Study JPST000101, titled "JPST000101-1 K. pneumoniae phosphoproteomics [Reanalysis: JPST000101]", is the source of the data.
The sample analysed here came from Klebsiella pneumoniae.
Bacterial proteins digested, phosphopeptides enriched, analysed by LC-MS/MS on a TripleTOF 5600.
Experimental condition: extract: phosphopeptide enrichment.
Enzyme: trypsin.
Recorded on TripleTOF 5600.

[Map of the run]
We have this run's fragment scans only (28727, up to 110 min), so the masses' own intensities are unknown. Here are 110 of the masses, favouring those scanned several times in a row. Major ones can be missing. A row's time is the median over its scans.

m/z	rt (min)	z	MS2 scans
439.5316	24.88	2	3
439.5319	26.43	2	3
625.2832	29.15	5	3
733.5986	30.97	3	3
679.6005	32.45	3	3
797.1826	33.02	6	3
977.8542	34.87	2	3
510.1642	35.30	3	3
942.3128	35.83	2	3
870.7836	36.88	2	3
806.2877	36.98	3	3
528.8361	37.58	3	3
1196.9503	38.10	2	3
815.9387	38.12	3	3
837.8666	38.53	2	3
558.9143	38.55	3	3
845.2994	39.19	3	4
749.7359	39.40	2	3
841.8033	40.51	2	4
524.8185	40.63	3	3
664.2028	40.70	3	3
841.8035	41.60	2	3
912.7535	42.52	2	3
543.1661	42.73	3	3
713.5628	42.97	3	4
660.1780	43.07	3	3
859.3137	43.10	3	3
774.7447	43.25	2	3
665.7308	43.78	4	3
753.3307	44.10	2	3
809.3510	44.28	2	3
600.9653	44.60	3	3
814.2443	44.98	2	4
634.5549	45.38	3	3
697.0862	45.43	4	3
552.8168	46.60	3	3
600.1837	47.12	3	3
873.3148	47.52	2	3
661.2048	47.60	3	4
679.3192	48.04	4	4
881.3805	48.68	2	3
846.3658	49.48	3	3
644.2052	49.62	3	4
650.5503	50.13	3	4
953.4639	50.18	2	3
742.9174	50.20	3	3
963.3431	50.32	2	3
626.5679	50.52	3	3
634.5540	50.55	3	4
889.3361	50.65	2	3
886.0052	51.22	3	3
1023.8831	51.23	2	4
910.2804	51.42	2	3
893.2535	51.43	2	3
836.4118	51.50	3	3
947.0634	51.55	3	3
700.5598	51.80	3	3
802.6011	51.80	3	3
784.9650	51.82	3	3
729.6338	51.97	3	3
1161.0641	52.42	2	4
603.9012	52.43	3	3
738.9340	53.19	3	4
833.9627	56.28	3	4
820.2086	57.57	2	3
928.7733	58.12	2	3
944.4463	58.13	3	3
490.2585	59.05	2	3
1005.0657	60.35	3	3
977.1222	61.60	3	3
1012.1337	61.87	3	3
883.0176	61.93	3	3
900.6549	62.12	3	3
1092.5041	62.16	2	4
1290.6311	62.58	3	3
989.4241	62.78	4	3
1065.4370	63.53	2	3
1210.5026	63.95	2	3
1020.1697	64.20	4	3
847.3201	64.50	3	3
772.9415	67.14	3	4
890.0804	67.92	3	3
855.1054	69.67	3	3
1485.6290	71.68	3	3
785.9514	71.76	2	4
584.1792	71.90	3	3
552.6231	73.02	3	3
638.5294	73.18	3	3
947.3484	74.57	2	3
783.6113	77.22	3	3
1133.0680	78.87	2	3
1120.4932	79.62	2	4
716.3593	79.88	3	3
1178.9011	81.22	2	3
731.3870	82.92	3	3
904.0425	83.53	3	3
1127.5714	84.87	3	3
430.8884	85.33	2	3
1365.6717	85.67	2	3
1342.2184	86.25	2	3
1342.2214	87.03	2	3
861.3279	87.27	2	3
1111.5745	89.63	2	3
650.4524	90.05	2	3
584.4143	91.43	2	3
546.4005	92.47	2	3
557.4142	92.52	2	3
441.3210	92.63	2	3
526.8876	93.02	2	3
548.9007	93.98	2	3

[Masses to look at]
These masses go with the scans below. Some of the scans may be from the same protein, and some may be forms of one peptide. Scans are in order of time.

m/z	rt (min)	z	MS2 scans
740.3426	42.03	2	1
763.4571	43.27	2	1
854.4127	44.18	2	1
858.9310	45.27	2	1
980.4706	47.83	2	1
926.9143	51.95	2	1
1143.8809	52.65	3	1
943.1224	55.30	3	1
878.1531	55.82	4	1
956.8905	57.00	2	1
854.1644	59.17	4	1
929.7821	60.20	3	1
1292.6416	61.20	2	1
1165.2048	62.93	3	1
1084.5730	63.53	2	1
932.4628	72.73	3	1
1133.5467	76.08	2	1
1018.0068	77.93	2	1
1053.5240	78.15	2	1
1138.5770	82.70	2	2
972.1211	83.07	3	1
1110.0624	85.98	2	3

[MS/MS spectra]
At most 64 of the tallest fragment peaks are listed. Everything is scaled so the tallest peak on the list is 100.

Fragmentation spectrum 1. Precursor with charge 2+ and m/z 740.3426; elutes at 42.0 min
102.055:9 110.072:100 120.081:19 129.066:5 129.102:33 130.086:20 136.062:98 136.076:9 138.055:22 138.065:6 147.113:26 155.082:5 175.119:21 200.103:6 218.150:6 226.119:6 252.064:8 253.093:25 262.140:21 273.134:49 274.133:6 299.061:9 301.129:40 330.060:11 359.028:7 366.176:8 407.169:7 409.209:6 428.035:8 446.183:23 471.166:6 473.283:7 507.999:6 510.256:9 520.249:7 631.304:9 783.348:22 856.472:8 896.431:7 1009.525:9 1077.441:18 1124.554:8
First choice: AM[Oxidation]HDLIASDTFDK
Confidence: firm
Fragment ions: 110.072 -> Imm-H, 120.081 -> Imm-F, 129.102 -> y1-H2O, 130.086 -> y1-NH3, 147.113 -> y1, 155.082 -> b2-CH4SO, 262.140 -> y2, 366.176 -> int HDL, 407.169 -> b4-CH4SO, 409.209 -> y3, 471.166 -> b4, 510.256 -> y4, 520.249 -> b5-CH4SO, 631.304 -> y11++, 783.348 -> y7, 896.431 -> y8, 1009.525 -> y9, 1124.554 -> y10

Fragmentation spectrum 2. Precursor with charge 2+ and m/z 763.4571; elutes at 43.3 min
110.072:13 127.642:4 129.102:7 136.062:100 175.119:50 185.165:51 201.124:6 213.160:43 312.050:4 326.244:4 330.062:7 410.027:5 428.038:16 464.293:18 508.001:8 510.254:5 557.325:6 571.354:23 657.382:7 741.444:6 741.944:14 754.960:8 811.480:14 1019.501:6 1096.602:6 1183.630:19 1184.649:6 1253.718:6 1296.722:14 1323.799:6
First choice: VILSGEVTRPVTVR
Confidence: good
Fragment ions: 175.119 -> y1, 185.165 -> a2, 201.124 -> int LS, 213.160 -> b2, 326.244 -> b3, 464.293 -> y8++, 557.325 -> y10++, 571.354 -> y5, 657.382 -> y12++, 811.480 -> y7-NH3, 1096.602 -> y10-NH3, 1183.630 -> y11-NH3, 1296.722 -> y12-NH3

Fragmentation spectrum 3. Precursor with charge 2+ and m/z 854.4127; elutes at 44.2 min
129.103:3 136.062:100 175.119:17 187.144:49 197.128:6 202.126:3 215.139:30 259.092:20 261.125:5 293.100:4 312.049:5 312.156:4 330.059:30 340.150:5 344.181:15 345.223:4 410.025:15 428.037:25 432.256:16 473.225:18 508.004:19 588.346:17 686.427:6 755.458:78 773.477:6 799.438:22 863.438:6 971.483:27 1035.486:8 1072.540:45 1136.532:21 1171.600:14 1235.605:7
First choice: TLEEVTGDQM[Oxidation]GVSGLR
Confidence: firm
Fragment ions: 175.119 -> y1, 187.144 -> a2, 197.128 -> b2-H2O, 215.139 -> b2, 344.181 -> b3, 345.223 -> y3, 432.256 -> y4, 473.225 -> b4, 588.346 -> y6, 799.438 -> y8-CH4SO, 863.438 -> y8, 971.483 -> y10-CH4SO, 1035.486 -> y10, 1072.540 -> y11-CH4SO, 1136.532 -> y11, 1171.600 -> y12-CH4SO, 1235.605 -> y12

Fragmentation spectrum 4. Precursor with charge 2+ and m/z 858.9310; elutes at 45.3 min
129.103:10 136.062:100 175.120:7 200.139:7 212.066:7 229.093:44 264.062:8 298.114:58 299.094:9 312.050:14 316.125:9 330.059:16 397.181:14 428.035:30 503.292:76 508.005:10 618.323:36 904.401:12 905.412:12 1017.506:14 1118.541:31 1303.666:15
First choice: NNSVALTINGDN[Deamidated]GAISR
Confidence: firm
Fragment ions: 175.120 -> y1, 212.066 -> b2-NH3, 229.093 -> b2, 298.114 -> b3-H2O, 299.094 -> b3-NH3, 316.125 -> b3, 397.181 -> b4-H2O, 503.292 -> y5, 618.323 -> y6, 904.401 -> y9, 905.412 -> y9 M+1, 1017.506 -> y10, 1118.541 -> y11

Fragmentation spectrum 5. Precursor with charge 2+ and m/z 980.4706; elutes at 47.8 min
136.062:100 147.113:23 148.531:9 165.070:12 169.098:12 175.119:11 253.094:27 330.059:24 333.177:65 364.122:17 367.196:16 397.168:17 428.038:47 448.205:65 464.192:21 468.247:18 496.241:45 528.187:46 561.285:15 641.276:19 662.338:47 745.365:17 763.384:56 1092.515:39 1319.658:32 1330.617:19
First choice: M[Oxidation]QHDILNTEVTTIDGEK
Confidence: firm
Fragment ions: 147.113 -> y1, 253.094 -> int HD, 333.177 -> y3, 448.205 -> y4, 464.192 -> b4-CH4SO, 528.187 -> b4, 561.285 -> y5, 641.276 -> b5, 662.338 -> y6, 745.365 -> y7-H2O, 763.384 -> y7, 1319.658 -> y12

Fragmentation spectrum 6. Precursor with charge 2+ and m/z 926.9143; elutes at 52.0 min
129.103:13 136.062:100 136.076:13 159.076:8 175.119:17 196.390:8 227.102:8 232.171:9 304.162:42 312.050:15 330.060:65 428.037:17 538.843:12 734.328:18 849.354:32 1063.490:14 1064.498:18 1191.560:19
First choice: SAESGMVQTLDLSDDER
Confidence: good
Fragment ions: 159.076 -> b2, 175.119 -> y1, 304.162 -> y2, 734.328 -> y6, 849.354 -> y7, 1063.490 -> y9, 1064.498 -> y9 M+1, 1191.560 -> y10

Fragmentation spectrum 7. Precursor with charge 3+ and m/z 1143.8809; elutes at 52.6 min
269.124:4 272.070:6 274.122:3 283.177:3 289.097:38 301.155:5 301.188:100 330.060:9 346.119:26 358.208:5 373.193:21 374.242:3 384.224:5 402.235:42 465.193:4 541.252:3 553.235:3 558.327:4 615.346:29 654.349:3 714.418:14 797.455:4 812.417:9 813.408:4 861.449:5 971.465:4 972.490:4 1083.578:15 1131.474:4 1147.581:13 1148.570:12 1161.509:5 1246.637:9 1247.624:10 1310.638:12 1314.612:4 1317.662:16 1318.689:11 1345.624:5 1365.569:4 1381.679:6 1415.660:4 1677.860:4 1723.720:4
First choice: VIC[Carbamidomethyl]QGFTGSQGTFHSEQAIAYGTQM[Oxidation]VGGVTPGK
Confidence: good
Fragment ions: 274.122 -> int IC[Carbamidomethyl], 283.177 -> y3-H2O, 289.097 -> int C[Carbamidomethyl]Q, 301.188 -> y3, 346.119 -> int C[Carbamidomethyl]QG, 373.193 -> b3, 384.224 -> y4-H2O, 402.235 -> y4, 541.252 -> b5-NH3, 558.327 -> y6, 615.346 -> y7, 714.418 -> y8, 797.455 -> y9-CH4SO, 861.449 -> y9, 972.490 -> y10-NH3, 1083.578 -> y12-CH4SO, 1147.581 -> y12, 1246.637 -> y13-CH4SO, 1310.638 -> y13, 1381.679 -> y14

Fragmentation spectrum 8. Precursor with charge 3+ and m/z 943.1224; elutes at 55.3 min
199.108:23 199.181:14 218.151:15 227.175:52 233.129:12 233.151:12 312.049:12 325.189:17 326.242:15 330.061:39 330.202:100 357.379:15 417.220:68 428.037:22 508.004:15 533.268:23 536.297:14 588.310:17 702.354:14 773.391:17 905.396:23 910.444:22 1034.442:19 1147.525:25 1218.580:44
First choice: ILVLYYSM[Oxidation]YGHIETM[Oxidation]AHAVADGANR
Confidence: good
Fragment ions: 199.181 -> a2, 227.175 -> b2, 326.242 -> b3, 417.220 -> y4, 702.354 -> y7, 773.391 -> y8, 910.444 -> y9

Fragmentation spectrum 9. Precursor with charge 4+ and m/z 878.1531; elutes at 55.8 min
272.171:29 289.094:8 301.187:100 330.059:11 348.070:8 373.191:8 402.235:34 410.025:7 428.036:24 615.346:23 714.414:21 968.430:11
First choice: VIC[Carbamidomethyl]QGFTGSQGTFHSEQAIAY[Phospho]GTQM[Oxidation]VGGVTPGK
Confidence: speculative
Competing matches: VIC[Carbamidomethyl]QGFTGSQGTFHSEQAIAYGT[Phospho]QM[Oxidation]VGGVTPGK (speculative); VIC[Carbamidomethyl]QGFTGS[Phospho]QGTFHSEQAIAYGTQM[Oxidation]VGGVTPGK (speculative); VIC[Carbamidomethyl]QGFTGSQGTFHS[Phospho]EQAIAYGTQM[Oxidation]VGGVTPGK (speculative)
Fragment ions for the leading candidate: 289.094 -> int C[Carbamidomethyl]Q, 301.187 -> y3, 373.191 -> b3, 402.235 -> y4, 615.346 -> y7, 714.414 -> y8, 968.430 -> b18++

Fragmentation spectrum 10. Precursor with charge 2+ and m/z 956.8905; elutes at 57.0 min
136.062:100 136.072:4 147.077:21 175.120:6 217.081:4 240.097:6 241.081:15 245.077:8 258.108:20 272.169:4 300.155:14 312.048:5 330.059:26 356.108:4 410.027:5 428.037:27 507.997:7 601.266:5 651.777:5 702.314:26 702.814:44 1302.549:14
First choice: unassigned

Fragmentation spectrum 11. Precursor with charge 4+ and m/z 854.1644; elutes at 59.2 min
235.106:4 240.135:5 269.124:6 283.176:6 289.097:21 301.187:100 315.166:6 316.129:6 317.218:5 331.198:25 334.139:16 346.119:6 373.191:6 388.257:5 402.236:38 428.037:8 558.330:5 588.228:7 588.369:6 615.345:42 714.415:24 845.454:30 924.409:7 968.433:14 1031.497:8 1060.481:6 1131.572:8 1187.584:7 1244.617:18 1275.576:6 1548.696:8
Relative to scan 7, the neutral mass is about 15.99 Da lighter. Recurring here: that scan's b3, y3, y4, y6, y7 and y8. Moved by the same mass: scan 7's y9 to 845.454, y12 to 1131.572.
First choice: VIC[Carbamidomethyl]QGFTGSQGTFHSEQAIAYGTQMVGGVTPGK
Confidence: good
Fragment ions: 235.106 -> int AY, 283.176 -> y3-H2O, 289.097 -> int C[Carbamidomethyl]Q, 301.187 -> y3, 315.166 -> int GGVT, 346.119 -> int C[Carbamidomethyl]QG, 373.191 -> b3, 402.236 -> y4, 558.330 -> y6, 615.345 -> y7, 714.415 -> y8, 845.454 -> y9, 924.409 -> b17-NH3++, 968.433 -> b18++, 1060.481 -> b20++, 1131.572 -> y12, 1548.696 -> b30-NH3++

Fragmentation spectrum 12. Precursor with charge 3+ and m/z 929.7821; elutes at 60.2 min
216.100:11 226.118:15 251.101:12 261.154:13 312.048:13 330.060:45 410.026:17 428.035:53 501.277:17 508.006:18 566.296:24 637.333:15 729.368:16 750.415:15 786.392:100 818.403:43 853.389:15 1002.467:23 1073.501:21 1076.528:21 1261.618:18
First choice: DSGKPVYAVGSSYSQGQYYLASFANK
Confidence: good
Fragment ions: 261.154 -> y2, 566.296 -> y5, 637.333 -> y6, 729.368 -> b7-H2O, 750.415 -> y7, 818.403 -> b8, 1076.528 -> y9, 1261.618 -> y11

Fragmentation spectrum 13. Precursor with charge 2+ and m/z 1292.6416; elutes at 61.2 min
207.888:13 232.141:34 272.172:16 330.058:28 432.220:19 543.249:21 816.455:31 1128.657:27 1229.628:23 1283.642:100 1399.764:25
First choice: ERQEQQEQEAAELQAVTAIAEGR
Confidence: good
Fragment ions: 232.141 -> y2, 432.220 -> y4, 543.249 -> b4, 816.455 -> y8, 1128.657 -> y11, 1283.642 -> parent-H2O++, 1399.764 -> y14

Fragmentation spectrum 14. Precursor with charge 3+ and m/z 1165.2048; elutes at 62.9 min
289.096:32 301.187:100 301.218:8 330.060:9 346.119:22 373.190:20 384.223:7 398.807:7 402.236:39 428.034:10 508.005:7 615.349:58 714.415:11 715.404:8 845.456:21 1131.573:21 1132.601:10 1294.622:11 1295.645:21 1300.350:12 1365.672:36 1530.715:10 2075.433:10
First choice: VIC[Carbamidomethyl]QGFTGSQGTFHS[Phospho]EQAIAYGTQMVGGVTPGK
Confidence: speculative
Competing matches: VIC[Carbamidomethyl]QGFTGS[Phospho]QGTFHSEQAIAYGTQMVGGVTPGK (speculative); VIC[Carbamidomethyl]QGFTGSQGT[Phospho]FHSEQAIAYGTQMVGGVTPGK (speculative); VIC[Carbamidomethyl]QGFT[Phospho]GSQGTFHSEQAIAYGTQMVGGVTPGK (speculative)
Fragment ions for the leading candidate: 289.096 -> int C[Carbamidomethyl]Q, 301.187 -> y3, 346.119 -> int C[Carbamidomethyl]QG, 373.190 -> b3, 384.223 -> y4-H2O, 402.236 -> y4, 615.349 -> y7, 714.415 -> y8, 845.456 -> y9, 1131.573 -> y12, 1365.672 -> y14

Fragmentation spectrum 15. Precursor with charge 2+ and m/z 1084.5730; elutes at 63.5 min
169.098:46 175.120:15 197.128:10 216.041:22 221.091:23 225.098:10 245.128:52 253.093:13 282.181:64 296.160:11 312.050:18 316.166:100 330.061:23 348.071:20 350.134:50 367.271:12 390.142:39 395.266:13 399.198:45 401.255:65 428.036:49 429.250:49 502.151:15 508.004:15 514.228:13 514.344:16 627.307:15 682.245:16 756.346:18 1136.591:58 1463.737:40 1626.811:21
First choice: FPAIIYGGAAAPVAIELDHDK
Confidence: firm
Fragment ions: 169.098 -> int PA, 197.128 -> int PV, 221.091 -> int YG, 225.098 -> int DH-CO, 245.128 -> b2, 253.093 -> int DH, 282.181 -> int PAI, 316.166 -> b3, 395.266 -> int PAII, 399.198 -> y3, 401.255 -> a4, 429.250 -> b4, 514.228 -> y4, 627.307 -> y5, 756.346 -> y6, 1136.591 -> y10, 1463.737 -> y15, 1626.811 -> y16

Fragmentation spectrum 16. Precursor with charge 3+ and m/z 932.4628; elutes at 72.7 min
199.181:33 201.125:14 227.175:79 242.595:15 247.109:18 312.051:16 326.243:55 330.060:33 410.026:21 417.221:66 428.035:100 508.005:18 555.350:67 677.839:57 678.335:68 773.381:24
Relative to scan 8, this peptide measures about 31.98 Da lighter. The peaks in common include that scan's b2, b3, y4 and y8.
First choice: ILVLYYSMYGHIETMAHAVADGANR
Confidence: tentative
Fragment ions: 199.181 -> a2, 227.175 -> b2, 326.243 -> b3, 417.221 -> y4, 773.381 -> y8

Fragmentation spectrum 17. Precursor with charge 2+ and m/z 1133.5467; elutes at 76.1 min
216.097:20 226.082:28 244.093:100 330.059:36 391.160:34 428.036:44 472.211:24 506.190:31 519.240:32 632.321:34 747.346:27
First choice: NEFDLSSVTIGLGWDINEEK
Confidence: good
Fragment ions: 216.097 -> a2, 226.082 -> b2-H2O, 244.093 -> b2, 391.160 -> b3, 506.190 -> b4, 519.240 -> y4, 632.321 -> y5, 747.346 -> y6

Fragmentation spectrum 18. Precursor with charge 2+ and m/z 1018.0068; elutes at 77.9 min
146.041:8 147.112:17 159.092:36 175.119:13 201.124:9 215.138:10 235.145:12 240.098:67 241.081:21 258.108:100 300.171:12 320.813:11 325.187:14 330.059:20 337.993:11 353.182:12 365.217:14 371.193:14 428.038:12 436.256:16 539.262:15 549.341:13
First choice: EQIWEEGSDEVLALAFAK
Confidence: good
Fragment ions: 147.112 -> y1, 159.092 -> Imm-W, 201.124 -> y2-NH3, 240.098 -> b2-H2O, 241.081 -> b2-NH3, 258.108 -> b2, 300.171 -> int IW, 353.182 -> b3-H2O, 365.217 -> y3, 371.193 -> b3, 436.256 -> y4, 539.262 -> b4-H2O, 549.341 -> y5

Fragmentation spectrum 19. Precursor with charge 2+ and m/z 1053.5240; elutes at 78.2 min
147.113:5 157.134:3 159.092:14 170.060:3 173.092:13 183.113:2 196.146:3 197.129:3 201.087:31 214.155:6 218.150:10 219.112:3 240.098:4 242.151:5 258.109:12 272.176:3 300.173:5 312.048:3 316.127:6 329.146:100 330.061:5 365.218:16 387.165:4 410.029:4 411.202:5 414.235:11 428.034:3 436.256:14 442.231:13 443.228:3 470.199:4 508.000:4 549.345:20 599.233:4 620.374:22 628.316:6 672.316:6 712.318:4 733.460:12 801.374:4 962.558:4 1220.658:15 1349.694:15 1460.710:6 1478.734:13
Compared with scan 18, the neutral mass is about 71.03 Da heavier. Recurring here: scan 18's y1, y3, y4 and y5. Shifted by that mass: scan 18's b2 to 329.146 (b3 here), b3 to 442.231 (b4 here).
First choice: AEQIWEEGSDEVLALAFAK
Confidence: firm
Fragment ions: 147.113 -> y1, 159.092 -> Imm-W, 173.092 -> a2, 201.087 -> b2, 214.155 -> int QI-CO, 218.150 -> y2, 219.112 -> int AF, 240.098 -> int EQ-H2O, 242.151 -> int QI, 258.109 -> int EQ, 272.176 -> int IW-CO, 300.173 -> int IW, 316.127 -> int WE, 329.146 -> b3, 365.218 -> y3, 414.235 -> a4, 436.256 -> y4, 442.231 -> b4, 549.345 -> y5, 620.374 -> y6, 733.460 -> y7, 1220.658 -> y12, 1349.694 -> y13, 1478.734 -> y14

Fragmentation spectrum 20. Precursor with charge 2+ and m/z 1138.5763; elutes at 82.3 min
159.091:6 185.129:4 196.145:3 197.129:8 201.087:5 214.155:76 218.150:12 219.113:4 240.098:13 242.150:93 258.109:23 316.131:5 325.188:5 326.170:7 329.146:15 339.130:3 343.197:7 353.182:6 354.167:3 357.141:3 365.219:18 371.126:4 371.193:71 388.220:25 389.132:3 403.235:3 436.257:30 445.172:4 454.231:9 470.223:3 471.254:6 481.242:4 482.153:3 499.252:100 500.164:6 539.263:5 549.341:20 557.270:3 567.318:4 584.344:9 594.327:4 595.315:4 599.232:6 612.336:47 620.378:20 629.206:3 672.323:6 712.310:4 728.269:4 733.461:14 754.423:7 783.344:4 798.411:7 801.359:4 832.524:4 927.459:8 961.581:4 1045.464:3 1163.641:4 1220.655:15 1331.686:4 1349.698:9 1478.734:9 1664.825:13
Compared with scan 19, the neutral mass is about 170.10 Da heavier. Shared peaks include that scan's y3, y4, y5, y6, y7, y12, y13 and y14. Moved by the same mass: scan 19's b2 to 371.193 (b3 here), b3 to 499.252 (b4 here), b4 to 612.336 (b5 here).
First choice: [Carbamidomethyl]-LAEQIWEEGSDEVLALAFAK
Confidence: fair
Fragment ions: 159.091 -> Imm-W, 185.129 -> int LA, 201.087 -> int AE, 214.155 -> a2, 218.150 -> y2, 219.113 -> int AF, 240.098 -> int EQ-H2O, 242.150 -> b2, 258.109 -> int EQ, 316.131 -> int WE, 329.146 -> int AEQ, 343.197 -> a3, 353.182 -> b3-H2O, 365.219 -> y3, 371.193 -> b3, 389.132 -> int EGSD, 403.235 -> int ALAF, 436.257 -> y4, 445.172 -> int WEE, 471.254 -> a4, 481.242 -> b4-H2O, 499.252 -> b4, 549.341 -> y5, 557.270 -> int EQIW, 584.344 -> a5, 594.327 -> b5-H2O, 595.315 -> b5-NH3, 612.336 -> b5, 620.378 -> y6, 733.461 -> y7, 798.411 -> b6, 832.524 -> y8, 927.459 -> b7, 961.581 -> y9, 1163.641 -> y11, 1220.655 -> y12, 1331.686 -> y13-H2O, 1349.698 -> y13, 1478.734 -> y14, 1664.825 -> y15

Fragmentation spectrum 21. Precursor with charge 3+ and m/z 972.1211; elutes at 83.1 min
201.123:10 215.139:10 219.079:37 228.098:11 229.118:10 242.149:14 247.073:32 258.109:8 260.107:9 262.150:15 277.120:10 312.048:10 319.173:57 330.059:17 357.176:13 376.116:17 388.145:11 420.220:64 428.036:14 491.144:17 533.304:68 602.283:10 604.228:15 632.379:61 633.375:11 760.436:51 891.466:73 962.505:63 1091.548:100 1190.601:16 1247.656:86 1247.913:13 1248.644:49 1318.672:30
First choice: DMEDLQEFETLASSAGVEAMQVITGSR
Confidence: firm
Fragment ions: 201.123 -> int DL-CO, 215.139 -> int TL, 219.079 -> a2, 229.118 -> int DL, 242.149 -> int LQ, 247.073 -> b2, 258.109 -> int QE, 260.107 -> int MQ, 262.150 -> y2, 277.120 -> int EF, 319.173 -> y3, 357.176 -> int DLQ, 376.116 -> b3, 420.220 -> y4, 491.144 -> b4, 533.304 -> y5, 604.228 -> b5, 632.379 -> y6, 760.436 -> y7, 891.466 -> y8, 962.505 -> y9, 1091.548 -> y10, 1190.601 -> y11, 1247.656 -> y12, 1318.672 -> y13

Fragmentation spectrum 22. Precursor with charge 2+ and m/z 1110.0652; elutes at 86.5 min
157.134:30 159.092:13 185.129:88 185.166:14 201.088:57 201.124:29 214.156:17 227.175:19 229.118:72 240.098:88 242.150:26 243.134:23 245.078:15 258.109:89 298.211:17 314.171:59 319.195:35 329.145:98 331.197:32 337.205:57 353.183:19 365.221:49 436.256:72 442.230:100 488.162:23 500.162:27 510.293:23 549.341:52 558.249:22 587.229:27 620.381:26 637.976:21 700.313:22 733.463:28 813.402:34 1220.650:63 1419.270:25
Against scan 19, the neutral mass is about 113.08 Da heavier. Recurring here: that scan's y3, y4, y5, y6, y7 and y12. Moved by the same mass: scan 19's b2 to 314.171 (b3 here), b3 to 442.230 (b4 here).
First choice: LAEQIWEEGSDEVLALAFAK
Confidence: good
Fragment ions: 157.134 -> a2, 159.092 -> Imm-W, 185.129 -> b2, 201.088 -> int AE, 201.124 -> y2-NH3, 214.156 -> int QI-CO, 229.118 -> int EV, 240.098 -> int EQ-H2O, 242.150 -> int QI, 245.078 -> int DE, 258.109 -> int EQ, 298.211 -> int LAL, 314.171 -> b3, 329.145 -> int AEQ, 365.221 -> y3, 436.256 -> y4, 442.230 -> b4, 549.341 -> y5, 620.381 -> y6, 733.463 -> y7, 1220.650 -> y12

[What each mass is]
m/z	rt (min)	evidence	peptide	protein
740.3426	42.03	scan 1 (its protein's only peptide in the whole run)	AM[Oxidation]HDLIASDTFDK	ATP-independent periplasmic protein-refolding chaperone (A0A919HYE4) (rests on one peptide)
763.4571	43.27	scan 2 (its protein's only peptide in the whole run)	VILSGEVTRPVTVR	rplO (rests on one peptide)
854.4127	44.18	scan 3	TLEEVTGDQM[Oxidation]GVSGLR	Thioredoxin reductase (A0AAW3G7P7)
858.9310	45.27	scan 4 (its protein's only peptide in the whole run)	NNSVALTINGDN[Deamidated]GAISR	yfeY (rests on one peptide)
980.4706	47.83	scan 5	M[Oxidation]QHDILNTEVTTIDGEK	btuE
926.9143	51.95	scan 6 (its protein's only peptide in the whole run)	SAESGMVQTLDLSDDER	Putative oxidoreductase (A0A377TWF1) (rests on one peptide)
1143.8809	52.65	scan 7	VIC[Carbamidomethyl]QGFTGSQGTFHSEQAIAYGTQM[Oxidation]VGGVTPGK	sucD
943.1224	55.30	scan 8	ILVLYYSM[Oxidation]YGHIETM[Oxidation]AHAVADGANR	wrbA
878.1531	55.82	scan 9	VIC[Carbamidomethyl]QGFTGSQGTFHSEQAIAY[Phospho]GTQM[Oxidation]VGGVTPGK (only a guess)	sucD, if the peptide is right
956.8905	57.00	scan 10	unlabelled	-
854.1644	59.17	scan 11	VIC[Carbamidomethyl]QGFTGSQGTFHSEQAIAYGTQMVGGVTPGK	sucD
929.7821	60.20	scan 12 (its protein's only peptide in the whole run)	DSGKPVYAVGSSYSQGQYYLASFANK	sppA (rests on one peptide)
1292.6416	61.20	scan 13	ERQEQQEQEAAELQAVTAIAEGR	rpoZ
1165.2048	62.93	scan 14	VIC[Carbamidomethyl]QGFTGSQGTFHS[Phospho]EQAIAYGTQMVGGVTPGK (site uncertain)	sucD
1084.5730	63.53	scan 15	FPAIIYGGAAAPVAIELDHDK	rplY
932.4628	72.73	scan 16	ILVLYYSMYGHIETMAHAVADGANR (uncertain)	wrbA, if the peptide is right
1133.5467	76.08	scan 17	NEFDLSSVTIGLGWDINEEK	terX
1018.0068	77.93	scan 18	EQIWEEGSDEVLALAFAK	yccJ
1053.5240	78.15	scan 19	AEQIWEEGSDEVLALAFAK	yccJ
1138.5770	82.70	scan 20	[Carbamidomethyl]-LAEQIWEEGSDEVLALAFAK (uncertain)	yccJ, if the peptide is right
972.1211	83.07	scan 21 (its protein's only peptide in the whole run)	DMEDLQEFETLASSAGVEAMQVITGSR	hflX (rests on one peptide)
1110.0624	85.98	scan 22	LAEQIWEEGSDEVLALAFAK	yccJ

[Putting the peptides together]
- Scans 18, 19 and 22: 3 peptides of YccJ protein (yccJ, A0A3S4HG79). These scans cover residues 38-57 of its 88 residues. Scan 20 may belong here too.